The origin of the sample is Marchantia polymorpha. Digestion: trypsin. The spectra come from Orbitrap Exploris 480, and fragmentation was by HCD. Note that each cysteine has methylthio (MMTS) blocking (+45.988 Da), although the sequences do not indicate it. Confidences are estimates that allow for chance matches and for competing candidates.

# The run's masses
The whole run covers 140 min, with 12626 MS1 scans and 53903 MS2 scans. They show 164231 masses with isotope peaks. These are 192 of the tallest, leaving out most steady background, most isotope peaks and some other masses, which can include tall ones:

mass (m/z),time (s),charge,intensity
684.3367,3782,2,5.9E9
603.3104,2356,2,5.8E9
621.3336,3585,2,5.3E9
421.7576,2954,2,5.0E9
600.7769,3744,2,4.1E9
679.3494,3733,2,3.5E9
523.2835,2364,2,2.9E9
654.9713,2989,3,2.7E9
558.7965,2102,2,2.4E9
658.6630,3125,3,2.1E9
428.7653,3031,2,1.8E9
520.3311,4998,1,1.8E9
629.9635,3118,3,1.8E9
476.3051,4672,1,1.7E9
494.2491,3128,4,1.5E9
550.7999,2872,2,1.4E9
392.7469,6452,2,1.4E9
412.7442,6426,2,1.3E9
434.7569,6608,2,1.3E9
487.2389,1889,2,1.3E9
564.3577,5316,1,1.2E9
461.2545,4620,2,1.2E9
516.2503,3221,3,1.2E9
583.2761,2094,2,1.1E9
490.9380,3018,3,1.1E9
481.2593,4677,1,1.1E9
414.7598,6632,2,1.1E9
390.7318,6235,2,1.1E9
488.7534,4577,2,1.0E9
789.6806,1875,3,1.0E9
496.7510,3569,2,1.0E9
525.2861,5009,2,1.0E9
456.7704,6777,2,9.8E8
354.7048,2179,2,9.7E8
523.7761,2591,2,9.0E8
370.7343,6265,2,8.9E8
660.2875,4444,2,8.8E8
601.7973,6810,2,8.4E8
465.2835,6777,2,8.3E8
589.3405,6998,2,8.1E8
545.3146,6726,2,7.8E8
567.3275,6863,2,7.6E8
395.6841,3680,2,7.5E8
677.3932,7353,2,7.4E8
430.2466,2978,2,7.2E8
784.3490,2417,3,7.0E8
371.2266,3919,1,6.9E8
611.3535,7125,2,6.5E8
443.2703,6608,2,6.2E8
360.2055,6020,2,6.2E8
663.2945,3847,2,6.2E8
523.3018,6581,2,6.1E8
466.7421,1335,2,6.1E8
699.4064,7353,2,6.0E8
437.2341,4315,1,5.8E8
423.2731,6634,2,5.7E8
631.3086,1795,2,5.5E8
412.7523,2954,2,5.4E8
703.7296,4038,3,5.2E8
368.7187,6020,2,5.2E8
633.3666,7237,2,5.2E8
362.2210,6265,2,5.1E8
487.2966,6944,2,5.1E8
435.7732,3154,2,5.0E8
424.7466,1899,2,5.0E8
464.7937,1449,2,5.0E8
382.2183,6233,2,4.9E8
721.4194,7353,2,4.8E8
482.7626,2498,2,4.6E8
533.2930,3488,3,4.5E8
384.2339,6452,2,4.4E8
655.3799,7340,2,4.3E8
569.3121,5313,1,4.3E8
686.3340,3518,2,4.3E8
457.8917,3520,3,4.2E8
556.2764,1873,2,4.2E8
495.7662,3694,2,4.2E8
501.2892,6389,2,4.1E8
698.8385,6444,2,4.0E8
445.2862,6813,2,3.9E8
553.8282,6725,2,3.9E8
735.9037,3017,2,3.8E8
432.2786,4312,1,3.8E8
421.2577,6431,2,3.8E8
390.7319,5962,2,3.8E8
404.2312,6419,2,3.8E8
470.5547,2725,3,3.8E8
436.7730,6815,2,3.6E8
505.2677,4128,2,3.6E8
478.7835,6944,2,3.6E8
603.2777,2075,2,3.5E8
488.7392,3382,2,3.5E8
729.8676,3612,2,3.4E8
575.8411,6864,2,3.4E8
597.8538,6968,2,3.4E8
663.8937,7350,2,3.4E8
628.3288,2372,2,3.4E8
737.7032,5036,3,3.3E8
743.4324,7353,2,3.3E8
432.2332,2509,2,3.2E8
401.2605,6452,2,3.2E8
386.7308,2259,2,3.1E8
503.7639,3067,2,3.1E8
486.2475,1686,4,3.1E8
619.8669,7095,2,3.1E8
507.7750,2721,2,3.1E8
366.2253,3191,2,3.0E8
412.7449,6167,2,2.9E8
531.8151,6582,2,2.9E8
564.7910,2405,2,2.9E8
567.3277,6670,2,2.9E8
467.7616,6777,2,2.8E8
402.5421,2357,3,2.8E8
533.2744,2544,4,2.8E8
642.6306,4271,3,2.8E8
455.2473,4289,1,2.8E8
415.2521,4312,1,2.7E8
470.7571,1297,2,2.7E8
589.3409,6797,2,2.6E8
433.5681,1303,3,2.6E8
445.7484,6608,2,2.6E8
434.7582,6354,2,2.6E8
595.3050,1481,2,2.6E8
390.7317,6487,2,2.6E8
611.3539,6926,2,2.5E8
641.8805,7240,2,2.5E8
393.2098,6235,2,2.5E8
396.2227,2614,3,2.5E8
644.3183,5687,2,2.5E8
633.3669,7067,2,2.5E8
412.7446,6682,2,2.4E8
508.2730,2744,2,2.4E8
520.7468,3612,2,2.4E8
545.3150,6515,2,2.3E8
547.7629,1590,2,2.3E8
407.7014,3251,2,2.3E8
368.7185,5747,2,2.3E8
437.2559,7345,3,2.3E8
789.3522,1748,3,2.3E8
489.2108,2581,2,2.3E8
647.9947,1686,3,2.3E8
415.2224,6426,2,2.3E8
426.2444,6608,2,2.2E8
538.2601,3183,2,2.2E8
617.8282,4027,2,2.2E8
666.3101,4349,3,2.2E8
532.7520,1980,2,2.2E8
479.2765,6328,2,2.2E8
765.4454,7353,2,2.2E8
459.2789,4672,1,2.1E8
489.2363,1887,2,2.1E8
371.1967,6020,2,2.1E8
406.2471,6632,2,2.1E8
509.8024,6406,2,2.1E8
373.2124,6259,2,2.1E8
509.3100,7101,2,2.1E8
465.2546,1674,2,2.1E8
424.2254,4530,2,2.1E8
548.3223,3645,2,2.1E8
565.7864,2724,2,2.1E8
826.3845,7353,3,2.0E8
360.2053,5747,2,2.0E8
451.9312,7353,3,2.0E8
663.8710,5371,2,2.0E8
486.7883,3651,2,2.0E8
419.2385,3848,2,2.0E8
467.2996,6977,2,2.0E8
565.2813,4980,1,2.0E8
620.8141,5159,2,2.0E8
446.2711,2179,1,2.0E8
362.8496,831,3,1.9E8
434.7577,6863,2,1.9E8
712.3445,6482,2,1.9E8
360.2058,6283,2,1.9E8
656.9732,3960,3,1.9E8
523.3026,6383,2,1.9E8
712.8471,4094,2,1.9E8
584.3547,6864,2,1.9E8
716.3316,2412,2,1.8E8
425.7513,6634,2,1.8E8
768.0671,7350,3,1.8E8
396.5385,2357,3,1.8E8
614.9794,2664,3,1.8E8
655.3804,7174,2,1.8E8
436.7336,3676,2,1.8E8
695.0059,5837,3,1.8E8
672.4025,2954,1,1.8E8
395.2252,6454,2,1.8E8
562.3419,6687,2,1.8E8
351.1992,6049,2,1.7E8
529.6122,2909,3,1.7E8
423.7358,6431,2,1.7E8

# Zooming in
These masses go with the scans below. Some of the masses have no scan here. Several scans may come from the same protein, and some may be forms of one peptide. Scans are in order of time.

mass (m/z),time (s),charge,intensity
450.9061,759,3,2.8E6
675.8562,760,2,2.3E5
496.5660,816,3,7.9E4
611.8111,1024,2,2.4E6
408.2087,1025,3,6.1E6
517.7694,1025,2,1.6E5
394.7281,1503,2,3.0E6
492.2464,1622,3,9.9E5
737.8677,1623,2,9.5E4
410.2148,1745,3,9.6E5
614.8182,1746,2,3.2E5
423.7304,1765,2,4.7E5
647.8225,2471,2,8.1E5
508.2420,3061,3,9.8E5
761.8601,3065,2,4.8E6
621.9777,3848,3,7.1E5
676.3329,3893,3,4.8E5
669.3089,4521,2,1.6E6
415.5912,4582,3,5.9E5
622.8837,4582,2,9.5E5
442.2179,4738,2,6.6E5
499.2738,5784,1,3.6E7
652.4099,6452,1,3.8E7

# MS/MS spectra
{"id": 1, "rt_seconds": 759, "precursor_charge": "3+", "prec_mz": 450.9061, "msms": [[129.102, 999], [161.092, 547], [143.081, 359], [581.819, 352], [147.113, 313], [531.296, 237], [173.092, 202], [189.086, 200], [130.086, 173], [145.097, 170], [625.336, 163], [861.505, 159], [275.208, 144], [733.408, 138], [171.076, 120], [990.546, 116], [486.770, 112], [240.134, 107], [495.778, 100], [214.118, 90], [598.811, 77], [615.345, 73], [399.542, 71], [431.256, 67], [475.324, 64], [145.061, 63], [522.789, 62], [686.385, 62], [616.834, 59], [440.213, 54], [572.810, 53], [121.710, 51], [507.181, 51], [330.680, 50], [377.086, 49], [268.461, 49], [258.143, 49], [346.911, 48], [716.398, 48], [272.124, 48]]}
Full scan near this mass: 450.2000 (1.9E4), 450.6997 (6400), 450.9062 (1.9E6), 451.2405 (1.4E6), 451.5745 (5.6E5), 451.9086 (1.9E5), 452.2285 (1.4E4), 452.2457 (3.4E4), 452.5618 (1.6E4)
Rank 1: TSTAEKEESLKK
Est. probability: 0.99
Runners-up: none in contention
Assignments:
y1	147.113
y2	275.208
y4	475.324
y6	733.408
y7	861.505
y7^2	431.256
y8	990.546
y8^2	495.778
y9^2	531.296
y10^2	581.819
y11^2	625.336
b2	189.086
y1-18	129.102
y1-17	130.086
y8-18^2	486.770
y10-18^2	572.810
b2-18	171.076
b3-18	272.124
a2	161.092
int. TA-28	145.097
int. TA	173.092
int. EK-18	240.134
int. EK	258.143

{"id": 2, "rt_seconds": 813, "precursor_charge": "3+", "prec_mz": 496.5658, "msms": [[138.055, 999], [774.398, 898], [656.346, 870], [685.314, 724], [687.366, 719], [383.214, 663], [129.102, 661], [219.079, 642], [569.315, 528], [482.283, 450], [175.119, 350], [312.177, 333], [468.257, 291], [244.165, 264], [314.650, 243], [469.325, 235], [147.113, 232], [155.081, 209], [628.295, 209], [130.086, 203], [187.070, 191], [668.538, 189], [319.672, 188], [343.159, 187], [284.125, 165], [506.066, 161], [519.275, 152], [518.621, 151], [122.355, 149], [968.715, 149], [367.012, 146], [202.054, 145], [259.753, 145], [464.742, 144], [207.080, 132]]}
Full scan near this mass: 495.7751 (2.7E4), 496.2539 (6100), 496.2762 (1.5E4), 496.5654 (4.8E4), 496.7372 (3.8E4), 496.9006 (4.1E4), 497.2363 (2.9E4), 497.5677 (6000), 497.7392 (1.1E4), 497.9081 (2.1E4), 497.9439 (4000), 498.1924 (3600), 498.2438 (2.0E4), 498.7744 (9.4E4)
Rank 1: KGESPEGM[+15.9949]SSVAHR
Est. probability: 0.99
Runners-up: none in contention
Assignments:
y1	175.119
y2	312.177
y3	383.214
y4	482.283
y5	569.315
y6	656.346
b6	628.295
b6^2	314.650
b7	685.314
b7^2	343.159
y6-18^2	319.672
int. PEG	284.125

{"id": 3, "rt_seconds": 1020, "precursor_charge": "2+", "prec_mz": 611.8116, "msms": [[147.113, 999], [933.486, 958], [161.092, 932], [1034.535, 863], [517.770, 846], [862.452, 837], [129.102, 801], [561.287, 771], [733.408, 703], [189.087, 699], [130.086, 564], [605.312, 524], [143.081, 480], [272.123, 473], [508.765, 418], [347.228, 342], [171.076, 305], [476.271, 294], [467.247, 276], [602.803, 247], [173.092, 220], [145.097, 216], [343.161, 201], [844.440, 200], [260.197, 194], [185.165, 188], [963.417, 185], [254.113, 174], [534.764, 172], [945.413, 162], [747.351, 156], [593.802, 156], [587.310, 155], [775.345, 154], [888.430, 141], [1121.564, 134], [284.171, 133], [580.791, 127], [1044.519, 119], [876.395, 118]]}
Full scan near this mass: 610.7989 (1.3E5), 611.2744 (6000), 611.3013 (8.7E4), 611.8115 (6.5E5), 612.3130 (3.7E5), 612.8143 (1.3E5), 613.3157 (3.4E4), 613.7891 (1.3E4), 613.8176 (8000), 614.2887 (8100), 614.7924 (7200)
Relative to scan 1, the neutral mass is about 128.09 Da lighter. Shared peaks include that scan's b2 and y1. Moved by the same mass, divided by the ion's charge: scan 1's y4 to 347.228 (y3 here), y6 to 605.312 (y5 here), y7 to 733.408 (y6 here), y8 to 862.452 (y7 here), y9^2 to 467.247 (y8^2 here).
Rank 1: TSTAEKEESLK
Est. probability: 0.99
Runners-up: none in contention
Assignments:
y1	147.113
y2	260.197
y3	347.228
y4	476.271
y5	605.312
y6	733.408
y7	862.452
y8	933.486
y8^2	467.247
y9	1034.535
y9^2	517.770
y10	1121.564
y10^2	561.287
b2	189.087
b7	747.351
b8	876.395
b9	963.417
y1-18	129.102
y1-17	130.086
y7-18	844.440
y9-18^2	508.765
b2-18	171.076
b3-18	272.123
b4-18	343.161
b9-18	945.413
a2	161.092
prec-18^2	602.803
int. TA-28	145.097
int. TA	173.092

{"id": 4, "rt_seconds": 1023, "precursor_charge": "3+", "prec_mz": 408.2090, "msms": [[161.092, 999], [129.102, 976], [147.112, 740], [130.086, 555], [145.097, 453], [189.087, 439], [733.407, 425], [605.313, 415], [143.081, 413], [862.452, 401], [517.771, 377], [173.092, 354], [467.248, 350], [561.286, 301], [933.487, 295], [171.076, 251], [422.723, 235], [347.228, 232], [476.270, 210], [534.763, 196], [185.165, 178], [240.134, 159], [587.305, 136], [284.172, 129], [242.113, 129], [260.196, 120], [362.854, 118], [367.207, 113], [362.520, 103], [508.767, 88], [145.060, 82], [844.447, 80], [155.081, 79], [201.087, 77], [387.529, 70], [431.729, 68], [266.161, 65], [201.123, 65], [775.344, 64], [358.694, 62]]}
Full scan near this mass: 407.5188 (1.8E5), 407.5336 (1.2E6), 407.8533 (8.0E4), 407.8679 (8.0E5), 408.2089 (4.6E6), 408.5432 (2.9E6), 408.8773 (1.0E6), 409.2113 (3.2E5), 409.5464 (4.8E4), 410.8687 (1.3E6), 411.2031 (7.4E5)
The same neutral mass as scan 3, in a different charge state and at about the same time. The peaks in common include that scan's y4, y5, y6, y7, y8, y8^2, y9^2 and y10^2.
Rank 1: TSTAEKEESLK
Est. probability: 0.99
Runners-up: none in contention
Assignments:
y1	147.112
y2	260.196
y3	347.228
y4	476.270
y5	605.313
y6	733.407
y6^2	367.207
y7	862.452
y7^2	431.729
y8	933.487
y8^2	467.248
y9^2	517.771
y10^2	561.286
b2	189.087
y1-18	129.102
y1-17	130.086
y5-18	587.305
y6-17^2	358.694
y7-18	844.447
y7-18^2	422.723
y9-18^2	508.767
b2-18	171.076
a2	161.092
int. TA-28	145.097
int. TA-18	155.081
int. TA	173.092
int. AE	201.087
int. SL	201.123

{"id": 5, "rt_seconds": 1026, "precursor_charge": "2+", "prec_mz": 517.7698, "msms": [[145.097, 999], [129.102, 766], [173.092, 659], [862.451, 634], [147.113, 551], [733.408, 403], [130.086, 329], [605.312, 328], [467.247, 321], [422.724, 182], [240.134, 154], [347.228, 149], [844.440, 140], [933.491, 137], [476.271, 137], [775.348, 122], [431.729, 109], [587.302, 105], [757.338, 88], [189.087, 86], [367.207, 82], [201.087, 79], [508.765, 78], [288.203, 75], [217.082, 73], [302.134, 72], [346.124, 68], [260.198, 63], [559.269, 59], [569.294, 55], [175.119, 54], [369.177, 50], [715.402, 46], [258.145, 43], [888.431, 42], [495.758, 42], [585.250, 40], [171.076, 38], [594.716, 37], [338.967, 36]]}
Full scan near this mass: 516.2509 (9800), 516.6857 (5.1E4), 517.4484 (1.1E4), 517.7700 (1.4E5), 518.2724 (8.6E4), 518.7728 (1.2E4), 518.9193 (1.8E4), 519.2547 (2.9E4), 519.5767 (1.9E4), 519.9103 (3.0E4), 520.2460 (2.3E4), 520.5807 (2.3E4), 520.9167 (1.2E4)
Against scan 4, the neutral mass is about 188.08 Da lighter. The two peak together, so the shorter may have broken off the longer in the ion source. The peaks in common include that scan's y4, y5, y6, y6^2, y7, y7^2, y8 and y8^2.
Rank 1: TAEKEESLK
Est. probability: 0.99
Runners-up: none in contention
Assignments:
y1	147.113
y2	260.198
y3	347.228
y4	476.271
y5	605.312
y6	733.408
y6^2	367.207
y7	862.451
y7^2	431.729
y8	933.491
y8^2	467.247
b2	173.092
b3	302.134
b5	559.269
b7	775.348
b8	888.431
y1-18	129.102
y1-17	130.086
y5-18	587.302
y6-18	715.402
y7-18	844.440
y7-18^2	422.724
b7-18	757.338
a2	145.097
prec-18^2	508.765
int. ES-28	189.087
int. AE	201.087
int. ES	217.082
int. EK-18	240.134
int. EK	258.145
int. EES	346.124

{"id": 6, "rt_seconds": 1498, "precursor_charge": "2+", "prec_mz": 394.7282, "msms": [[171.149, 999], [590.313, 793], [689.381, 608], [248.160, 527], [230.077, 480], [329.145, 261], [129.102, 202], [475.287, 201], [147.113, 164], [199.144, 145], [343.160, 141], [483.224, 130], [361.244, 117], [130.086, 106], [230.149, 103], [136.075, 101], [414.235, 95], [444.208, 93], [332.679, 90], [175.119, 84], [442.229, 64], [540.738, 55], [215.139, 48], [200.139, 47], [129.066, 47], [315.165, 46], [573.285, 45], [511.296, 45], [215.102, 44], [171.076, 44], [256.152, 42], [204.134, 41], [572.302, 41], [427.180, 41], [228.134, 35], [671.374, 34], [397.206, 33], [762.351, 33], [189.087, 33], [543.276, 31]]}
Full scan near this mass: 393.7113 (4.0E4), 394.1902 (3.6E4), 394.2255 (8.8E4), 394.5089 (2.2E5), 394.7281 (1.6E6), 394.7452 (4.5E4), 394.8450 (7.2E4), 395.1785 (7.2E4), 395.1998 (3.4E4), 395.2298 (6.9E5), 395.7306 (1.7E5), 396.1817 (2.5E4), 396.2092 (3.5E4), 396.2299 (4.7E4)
Rank 1: VVDNITK
Est. probability: 0.99
Runners-up: none in contention
Assignments:
y1	147.113
y2	248.160
y3	361.244
y4	475.287
y5	590.313
y6	689.381
b2	199.144
y1-18	129.102
y1-17	130.086
y2-18	230.149
y5-18	572.302
y5-17	573.285
y6-18	671.374
a2	171.149
int. NI-28	200.139
int. VD	215.102
int. IT	215.139
int. NI	228.134
int. DN	230.077
int. VDN	329.145
int. DNI	343.160
int. VDNI	442.229
int. DNIT	444.208

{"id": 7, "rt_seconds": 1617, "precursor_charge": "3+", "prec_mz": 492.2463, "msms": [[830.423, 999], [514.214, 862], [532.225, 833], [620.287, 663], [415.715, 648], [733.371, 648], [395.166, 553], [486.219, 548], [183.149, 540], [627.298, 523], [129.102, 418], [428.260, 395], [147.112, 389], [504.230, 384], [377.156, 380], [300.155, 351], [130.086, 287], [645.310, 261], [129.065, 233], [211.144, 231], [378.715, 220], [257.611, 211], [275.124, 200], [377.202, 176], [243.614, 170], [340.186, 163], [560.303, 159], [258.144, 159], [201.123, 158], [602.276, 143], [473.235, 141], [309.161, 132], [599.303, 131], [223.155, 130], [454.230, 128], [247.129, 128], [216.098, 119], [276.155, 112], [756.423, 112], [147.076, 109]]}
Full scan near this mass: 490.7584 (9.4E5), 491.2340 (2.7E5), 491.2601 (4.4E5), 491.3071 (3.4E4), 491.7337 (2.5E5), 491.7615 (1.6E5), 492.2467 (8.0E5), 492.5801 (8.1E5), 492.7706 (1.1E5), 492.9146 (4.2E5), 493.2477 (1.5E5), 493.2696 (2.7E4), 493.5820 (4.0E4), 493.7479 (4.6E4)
Rank 1: EQHHIPLENTEK
Est. probability: 0.99
Runners-up: none in contention
Assignments:
y1	147.112
y2	276.155
y3	377.202
y5	620.287
y6	733.371
y7	830.423
y7^2	415.715
b3	395.166
b4	532.225
b5	645.310
y1-18	129.102
y1-17	130.086
y2-18	258.144
y4-18	473.235
y5-18	602.276
b3-18	377.156
b4-18	514.214
b4-18^2	257.611
b5-18	627.298
a4	504.230
int. IP-28	183.149
int. IP	211.144
int. NT	216.098
int. HH-28	247.129
int. HH	275.124
int. PLE	340.186
int. PLEN	454.230

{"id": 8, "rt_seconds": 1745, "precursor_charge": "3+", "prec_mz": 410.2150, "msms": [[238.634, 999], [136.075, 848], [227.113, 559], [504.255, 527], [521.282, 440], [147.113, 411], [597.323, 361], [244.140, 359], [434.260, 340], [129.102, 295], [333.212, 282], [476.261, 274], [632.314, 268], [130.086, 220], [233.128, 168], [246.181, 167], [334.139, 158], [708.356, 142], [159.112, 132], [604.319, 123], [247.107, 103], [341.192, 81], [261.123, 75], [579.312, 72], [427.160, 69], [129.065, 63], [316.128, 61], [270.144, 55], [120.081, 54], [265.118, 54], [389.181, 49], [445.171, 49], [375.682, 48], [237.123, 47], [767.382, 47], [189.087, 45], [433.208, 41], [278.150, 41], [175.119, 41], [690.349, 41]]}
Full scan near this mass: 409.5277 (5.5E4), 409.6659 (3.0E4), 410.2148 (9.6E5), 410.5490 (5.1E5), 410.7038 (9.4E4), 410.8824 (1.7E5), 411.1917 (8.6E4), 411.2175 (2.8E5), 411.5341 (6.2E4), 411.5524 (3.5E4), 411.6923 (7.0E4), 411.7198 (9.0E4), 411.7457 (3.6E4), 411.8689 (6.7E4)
Rank 1: SRPYQYTSVK
Est. probability: 0.99
Runners-up: none in contention
Assignments:
y1	147.113
y2	246.181
y3	333.212
y4	434.260
y5	597.323
b2	244.140
b3	341.192
b4	504.255
b5	632.314
y1-18	129.102
y1-17	130.086
y5-18	579.312
y6-17	708.356
b2-17	227.113
a4	476.261
a5	604.319
int. TS	189.087
int. PY-28	233.128
int. YT-28	237.123
int. YT-18	247.107
int. PY	261.123
int. YT	265.118
int. PYQ	389.181
immonium Y	136.075

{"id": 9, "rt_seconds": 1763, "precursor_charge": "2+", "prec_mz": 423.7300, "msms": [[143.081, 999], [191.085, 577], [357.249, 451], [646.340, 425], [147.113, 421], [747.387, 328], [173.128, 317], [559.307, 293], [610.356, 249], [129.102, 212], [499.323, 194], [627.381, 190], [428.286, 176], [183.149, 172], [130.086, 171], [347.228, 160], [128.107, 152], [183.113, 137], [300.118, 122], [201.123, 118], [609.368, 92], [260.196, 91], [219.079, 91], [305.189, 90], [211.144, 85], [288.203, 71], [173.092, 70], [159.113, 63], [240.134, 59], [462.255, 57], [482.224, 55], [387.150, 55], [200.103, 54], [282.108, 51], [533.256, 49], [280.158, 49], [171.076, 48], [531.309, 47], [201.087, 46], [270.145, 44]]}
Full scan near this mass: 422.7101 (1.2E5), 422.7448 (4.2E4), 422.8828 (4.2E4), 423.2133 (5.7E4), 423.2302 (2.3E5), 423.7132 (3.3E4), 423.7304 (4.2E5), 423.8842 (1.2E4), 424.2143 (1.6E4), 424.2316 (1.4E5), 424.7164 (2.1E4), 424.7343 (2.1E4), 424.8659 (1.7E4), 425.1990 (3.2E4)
Rank 1: VTSPDSLK
Est. probability: 0.99
Runners-up: none in contention
Assignments:
y1	147.113
y2	260.196
y3	347.228
y4	462.255
y5	559.307
y5^2	280.158
y6	646.340
y7	747.387
b2	201.123
y1-18	129.102
y1-17	130.086
b2-18	183.113
b3-18	270.145
b5-18	482.224
a2	173.128
int. SPD-18	282.108
int. SPD	300.118
int. SPDS	387.150

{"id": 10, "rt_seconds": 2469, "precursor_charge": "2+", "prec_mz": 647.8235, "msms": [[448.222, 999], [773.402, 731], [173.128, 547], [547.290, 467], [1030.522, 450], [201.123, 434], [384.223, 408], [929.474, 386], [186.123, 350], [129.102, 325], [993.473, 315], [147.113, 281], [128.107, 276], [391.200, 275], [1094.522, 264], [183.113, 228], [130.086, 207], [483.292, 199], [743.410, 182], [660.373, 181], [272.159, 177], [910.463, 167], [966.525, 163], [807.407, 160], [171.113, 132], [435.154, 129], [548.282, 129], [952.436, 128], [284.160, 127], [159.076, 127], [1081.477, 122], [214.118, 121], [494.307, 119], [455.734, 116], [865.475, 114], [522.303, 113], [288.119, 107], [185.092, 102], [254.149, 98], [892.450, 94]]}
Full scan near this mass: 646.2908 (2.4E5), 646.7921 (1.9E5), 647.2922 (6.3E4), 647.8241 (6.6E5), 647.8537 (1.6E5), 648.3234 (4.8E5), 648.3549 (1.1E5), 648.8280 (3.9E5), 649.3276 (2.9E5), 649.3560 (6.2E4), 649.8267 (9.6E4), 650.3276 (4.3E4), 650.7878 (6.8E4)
Rank 1: VTTGEM[+15.9949]IVGPM[+15.9949]K
Est. probability: 0.80
Runners-up: VTTGEM[+15.9949]LVGPM[+15.9949]K 0.20
Assignments (best match):
y1	147.113
y3	391.200
y4	448.222
y5	547.290
y6	660.373
y7	807.407
y9	993.473
y10	1094.522
b2	201.123
y1-18	129.102
y1-17	130.086
y4-64	384.223
y5-64	483.292
y7-64	743.410
y9-64	929.474
y10-64	1030.522
b2-18	183.113
b3-18	284.160
a2	173.128
int. TG	159.076
int. VGP	254.149
int. TGE	288.119
int. TGEM[+15.9949]	435.154

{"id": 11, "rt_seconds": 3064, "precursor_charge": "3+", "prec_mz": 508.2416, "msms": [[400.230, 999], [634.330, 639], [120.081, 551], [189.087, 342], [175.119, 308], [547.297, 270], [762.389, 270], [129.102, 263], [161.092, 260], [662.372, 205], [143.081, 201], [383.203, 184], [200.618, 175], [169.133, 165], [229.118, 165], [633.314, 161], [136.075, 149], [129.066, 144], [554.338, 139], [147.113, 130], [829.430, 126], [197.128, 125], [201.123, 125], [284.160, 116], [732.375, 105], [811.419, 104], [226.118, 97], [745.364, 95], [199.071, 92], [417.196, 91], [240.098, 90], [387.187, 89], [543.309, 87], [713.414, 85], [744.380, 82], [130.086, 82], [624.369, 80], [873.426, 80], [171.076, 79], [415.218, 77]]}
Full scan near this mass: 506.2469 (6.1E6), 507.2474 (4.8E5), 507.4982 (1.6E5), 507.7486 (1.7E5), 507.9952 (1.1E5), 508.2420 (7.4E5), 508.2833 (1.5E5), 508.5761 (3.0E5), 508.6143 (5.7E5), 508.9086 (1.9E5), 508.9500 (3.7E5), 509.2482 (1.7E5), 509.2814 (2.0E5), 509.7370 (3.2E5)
Rank 1: STLDSEQQSFPQR
Est. probability: 0.99
Runners-up: none in contention
Assignments:
y1	175.119
y3	400.230
y3^2	200.618
y4	547.297
y5	634.330
y6	762.389
b2	189.087
b4	417.196
y3-17	383.203
y6-18	744.380
y6-17	745.364
y7-17	873.426
b2-18	171.076
b3-18	284.160
a2	161.092
int. LD-28	201.123
int. PQ	226.118
int. LD	229.118
immonium F	120.081

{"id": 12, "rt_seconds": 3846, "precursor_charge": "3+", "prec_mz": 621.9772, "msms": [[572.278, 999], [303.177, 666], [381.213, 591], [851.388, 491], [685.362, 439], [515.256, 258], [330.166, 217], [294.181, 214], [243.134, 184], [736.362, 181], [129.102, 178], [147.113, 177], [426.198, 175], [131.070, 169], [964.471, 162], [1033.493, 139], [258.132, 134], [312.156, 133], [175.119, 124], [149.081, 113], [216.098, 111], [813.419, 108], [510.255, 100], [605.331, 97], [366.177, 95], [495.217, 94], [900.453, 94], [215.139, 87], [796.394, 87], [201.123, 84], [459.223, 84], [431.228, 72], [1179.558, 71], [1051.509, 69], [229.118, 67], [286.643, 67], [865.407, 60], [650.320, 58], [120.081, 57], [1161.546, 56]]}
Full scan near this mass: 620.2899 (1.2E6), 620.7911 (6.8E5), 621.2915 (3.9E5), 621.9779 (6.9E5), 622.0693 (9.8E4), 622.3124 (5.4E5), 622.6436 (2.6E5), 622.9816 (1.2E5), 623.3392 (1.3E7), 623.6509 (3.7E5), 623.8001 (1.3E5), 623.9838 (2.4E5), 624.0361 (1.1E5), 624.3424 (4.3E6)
Rank 1: VEHEQIDLSQIGPDQR
Est. probability: 0.99
Runners-up: none in contention
Assignments:
y1	175.119
y2	303.177
y4	515.256
y4^2	258.132
y5	572.278
y5^2	286.643
y6	685.362
y7	813.419
y8	900.453
b2	229.118
b3	366.177
b4	495.217
b6	736.362
b7	851.388
b7^2	426.198
b8	964.471
b9	1051.509
b10	1179.558
y7-17	796.394
b9-18	1033.493
b10-18	1161.546
a2	201.123
int. SQ	216.098

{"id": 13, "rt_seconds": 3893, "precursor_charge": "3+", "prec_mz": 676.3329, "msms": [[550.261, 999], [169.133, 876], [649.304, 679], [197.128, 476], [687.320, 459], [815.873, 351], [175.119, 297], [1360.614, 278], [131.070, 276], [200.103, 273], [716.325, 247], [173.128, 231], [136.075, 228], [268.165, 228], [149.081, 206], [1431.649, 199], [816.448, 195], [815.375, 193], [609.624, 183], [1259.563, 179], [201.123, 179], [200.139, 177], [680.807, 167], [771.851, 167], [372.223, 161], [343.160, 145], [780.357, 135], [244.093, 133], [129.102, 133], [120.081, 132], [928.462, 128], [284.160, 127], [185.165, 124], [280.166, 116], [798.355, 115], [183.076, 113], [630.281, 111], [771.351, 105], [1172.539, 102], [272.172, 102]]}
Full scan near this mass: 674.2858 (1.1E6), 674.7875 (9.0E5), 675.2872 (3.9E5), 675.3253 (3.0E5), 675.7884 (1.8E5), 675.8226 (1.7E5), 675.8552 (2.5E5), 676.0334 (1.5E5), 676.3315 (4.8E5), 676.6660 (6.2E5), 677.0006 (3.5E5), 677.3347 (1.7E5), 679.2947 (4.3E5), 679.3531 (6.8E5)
Rank 1: ISPVAQATSDELQHPYDR
Est. probability: 0.99
Runners-up: none in contention
Assignments:
y1	175.119
y4	550.261
y5	687.320
y6	815.375
y7	928.462
y9	1172.539
y10	1259.563
y10^2	630.281
y11	1360.614
y11^2	680.807
y12	1431.649
y12^2	716.325
y13^2	780.357
y14^2	815.873
y16^3	609.624
b2	201.123
y6-17	798.355
y13-18^2	771.351
y13-17^2	771.851
b3-18	280.166
a2	173.128
int. PV-28	169.133
int. PV	197.128
int. AQ	200.103
int. PVA	268.165
int. SPV	284.160
immonium Y	136.075

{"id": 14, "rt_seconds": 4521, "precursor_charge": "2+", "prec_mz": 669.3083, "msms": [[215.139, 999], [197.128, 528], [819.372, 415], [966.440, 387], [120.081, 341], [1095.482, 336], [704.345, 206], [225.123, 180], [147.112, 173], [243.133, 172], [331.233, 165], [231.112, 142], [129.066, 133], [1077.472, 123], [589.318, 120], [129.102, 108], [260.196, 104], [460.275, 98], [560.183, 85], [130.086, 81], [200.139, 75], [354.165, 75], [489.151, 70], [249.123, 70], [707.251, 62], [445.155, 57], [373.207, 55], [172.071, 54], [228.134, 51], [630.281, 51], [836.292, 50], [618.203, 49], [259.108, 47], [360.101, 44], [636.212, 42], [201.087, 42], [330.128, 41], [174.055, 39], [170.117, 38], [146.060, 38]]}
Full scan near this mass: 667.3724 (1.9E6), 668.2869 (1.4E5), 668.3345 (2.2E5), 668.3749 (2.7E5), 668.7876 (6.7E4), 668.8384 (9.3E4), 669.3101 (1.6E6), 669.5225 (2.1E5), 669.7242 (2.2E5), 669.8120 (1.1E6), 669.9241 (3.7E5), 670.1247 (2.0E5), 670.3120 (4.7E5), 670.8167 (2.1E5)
Rank 1: EIEFDDEEALK
Est. probability: 0.99
Runners-up: none in contention
Assignments:
y1	147.112
y2	260.196
y3	331.233
y4	460.275
y5	589.318
y6	704.345
y7	819.372
y8	966.440
y9	1095.482
b2	243.133
y1-18	129.102
y1-17	130.086
y9-18	1077.472
b2-18	225.123
b3-18	354.165
a2	215.139
int. EA	201.087
int. EEA	330.128
int. DDE	360.101
int. DEEA	445.155
immonium F	120.081

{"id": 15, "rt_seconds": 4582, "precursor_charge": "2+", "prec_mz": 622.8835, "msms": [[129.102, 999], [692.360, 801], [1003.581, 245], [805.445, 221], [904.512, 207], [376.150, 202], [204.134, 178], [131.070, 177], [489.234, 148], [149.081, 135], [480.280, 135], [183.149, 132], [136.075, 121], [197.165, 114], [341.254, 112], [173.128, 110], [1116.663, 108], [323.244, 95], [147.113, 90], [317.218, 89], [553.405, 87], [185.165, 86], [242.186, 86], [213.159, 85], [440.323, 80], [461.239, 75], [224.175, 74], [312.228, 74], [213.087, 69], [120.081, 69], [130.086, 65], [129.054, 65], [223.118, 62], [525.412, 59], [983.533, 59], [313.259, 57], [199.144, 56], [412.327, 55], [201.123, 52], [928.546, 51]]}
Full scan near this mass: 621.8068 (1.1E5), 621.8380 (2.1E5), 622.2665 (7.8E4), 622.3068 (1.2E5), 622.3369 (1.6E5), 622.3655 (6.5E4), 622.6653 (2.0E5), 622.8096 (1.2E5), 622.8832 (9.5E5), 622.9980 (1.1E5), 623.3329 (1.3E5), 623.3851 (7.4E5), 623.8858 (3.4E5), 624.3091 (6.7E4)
Rank 1: KLVVIPDYLGK
Est. probability: 0.99
Runners-up: none in contention
Assignments:
y1	147.113
y2	204.134
y3	317.218
y4	480.280
y6	692.360
y7	805.445
y8	904.512
y9	1003.581
y10	1116.663
b2	242.186
b3	341.254
b4	440.323
b5	553.405
b8	928.546
y1-18	129.102
y1-17	130.086
b2-18	224.175
b3-18	323.244
a3	313.259
a4	412.327
a5	525.412
int. LV-28	185.165
int. VV	199.144
int. PD	213.087
int. LV	213.159
int. LVV	312.228
int. PDY	376.150
int. IPDY	489.234
immonium Y	136.075

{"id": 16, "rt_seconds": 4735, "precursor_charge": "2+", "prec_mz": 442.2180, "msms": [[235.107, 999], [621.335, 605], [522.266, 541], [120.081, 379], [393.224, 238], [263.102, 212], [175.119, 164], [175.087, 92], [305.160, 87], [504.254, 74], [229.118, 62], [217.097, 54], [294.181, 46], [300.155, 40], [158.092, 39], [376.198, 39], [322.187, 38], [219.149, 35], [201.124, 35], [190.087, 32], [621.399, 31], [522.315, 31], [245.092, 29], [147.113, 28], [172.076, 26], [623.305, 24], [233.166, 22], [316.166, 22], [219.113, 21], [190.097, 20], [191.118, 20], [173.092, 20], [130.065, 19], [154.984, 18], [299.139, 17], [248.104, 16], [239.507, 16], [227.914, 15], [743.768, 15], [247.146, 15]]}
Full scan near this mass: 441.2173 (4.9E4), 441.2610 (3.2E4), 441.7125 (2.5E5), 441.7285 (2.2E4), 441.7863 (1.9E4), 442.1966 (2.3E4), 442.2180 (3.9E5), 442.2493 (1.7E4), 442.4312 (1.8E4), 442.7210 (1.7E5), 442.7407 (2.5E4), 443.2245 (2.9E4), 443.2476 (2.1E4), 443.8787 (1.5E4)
Rank 1: DFVEAFR
Est. probability: 0.95
Runners-up: none in contention
Assignments:
y1	175.119
y2	322.187
y3	393.224
y4	522.266
y5	621.335
b2	263.102
y1-17	158.092
y2-17	305.160
y3-17	376.198
y4-18	504.254
b2-18	245.092
a2	235.107
int. AF-28	191.118
int. VE-28	201.124
int. AF	219.113
int. FV-28	219.149
int. VE	229.118
int. FV	247.146
int. VEA	300.155
immonium F	120.081

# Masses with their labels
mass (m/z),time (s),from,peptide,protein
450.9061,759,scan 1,TSTAEKEESLKK,Diacylglycerol kinase (A0AAF6AV93)
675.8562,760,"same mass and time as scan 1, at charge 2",TSTAEKEESLKK,Diacylglycerol kinase (A0AAF6AV93)
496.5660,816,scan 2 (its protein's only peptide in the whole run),KGESPEGM[+15.9949]SSVAHR,Ras-related protein Rab-21 (A0A176WRA3) (rests on one peptide)
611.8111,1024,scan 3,TSTAEKEESLK,Diacylglycerol kinase (A0AAF6AV93)
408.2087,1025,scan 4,TSTAEKEESLK,Diacylglycerol kinase (A0AAF6AV93)
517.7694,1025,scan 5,TAEKEESLK,Diacylglycerol kinase (A0AAF6AV93)
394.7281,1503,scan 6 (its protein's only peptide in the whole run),VVDNITK,chlB (rests on one peptide)
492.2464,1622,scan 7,EQHHIPLENTEK,Diacylglycerol kinase (A0AAF6AV93)
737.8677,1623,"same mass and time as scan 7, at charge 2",EQHHIPLENTEK,Diacylglycerol kinase (A0AAF6AV93)
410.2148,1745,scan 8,SRPYQYTSVK,ABC transporter domain-containing protein (A0AAF6B743)
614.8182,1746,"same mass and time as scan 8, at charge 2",SRPYQYTSVK,ABC transporter domain-containing protein (A0AAF6B743)
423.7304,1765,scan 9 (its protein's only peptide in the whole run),VTSPDSLK,Uncharacterized protein (A0A176VEX3) (rests on one peptide)
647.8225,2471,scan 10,VTTGEM[+15.9949]IVGPM[+15.9949]K (I or L uncertain),ABC transporter domain-containing protein (A0AAF6B743)
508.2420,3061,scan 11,STLDSEQQSFPQR,Diacylglycerol kinase (A0AAF6AV93)
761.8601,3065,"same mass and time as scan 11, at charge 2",STLDSEQQSFPQR,Diacylglycerol kinase (A0AAF6AV93)
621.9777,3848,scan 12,VEHEQIDLSQIGPDQR,ABC transporter domain-containing protein (A0AAF6B743)
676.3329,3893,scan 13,ISPVAQATSDELQHPYDR,ABC transporter domain-containing protein (A0AAF6B743)
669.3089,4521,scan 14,EIEFDDEEALK,ABC transporter domain-containing protein (A0AAF6B743)
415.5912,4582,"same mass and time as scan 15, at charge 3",KLVVIPDYLGK,Diacylglycerol kinase (A0AAF6AV93)
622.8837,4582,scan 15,KLVVIPDYLGK,Diacylglycerol kinase (A0AAF6AV93)
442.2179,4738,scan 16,DFVEAFR,ABC transporter domain-containing protein (A0AAF6B743)
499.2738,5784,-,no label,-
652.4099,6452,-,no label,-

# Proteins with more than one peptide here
- Scans 1, 3, 4, 5, 7, 11 and 15: 6 peptides of Diacylglycerol kinase (Mp_1g28540, A0AAF6AV93). These scans cover residues 171-183, 217-238 and 435-446 of its 667 residues.
- Scans 8, 10, 12, 13, 14 and 16: 6 peptides of ABC transporter domain-containing protein (Mp_4g06670, A0AAF6B743). These scans cover residues 52-62, 88-103, 356-367 and 474-508 of its 1501 residues.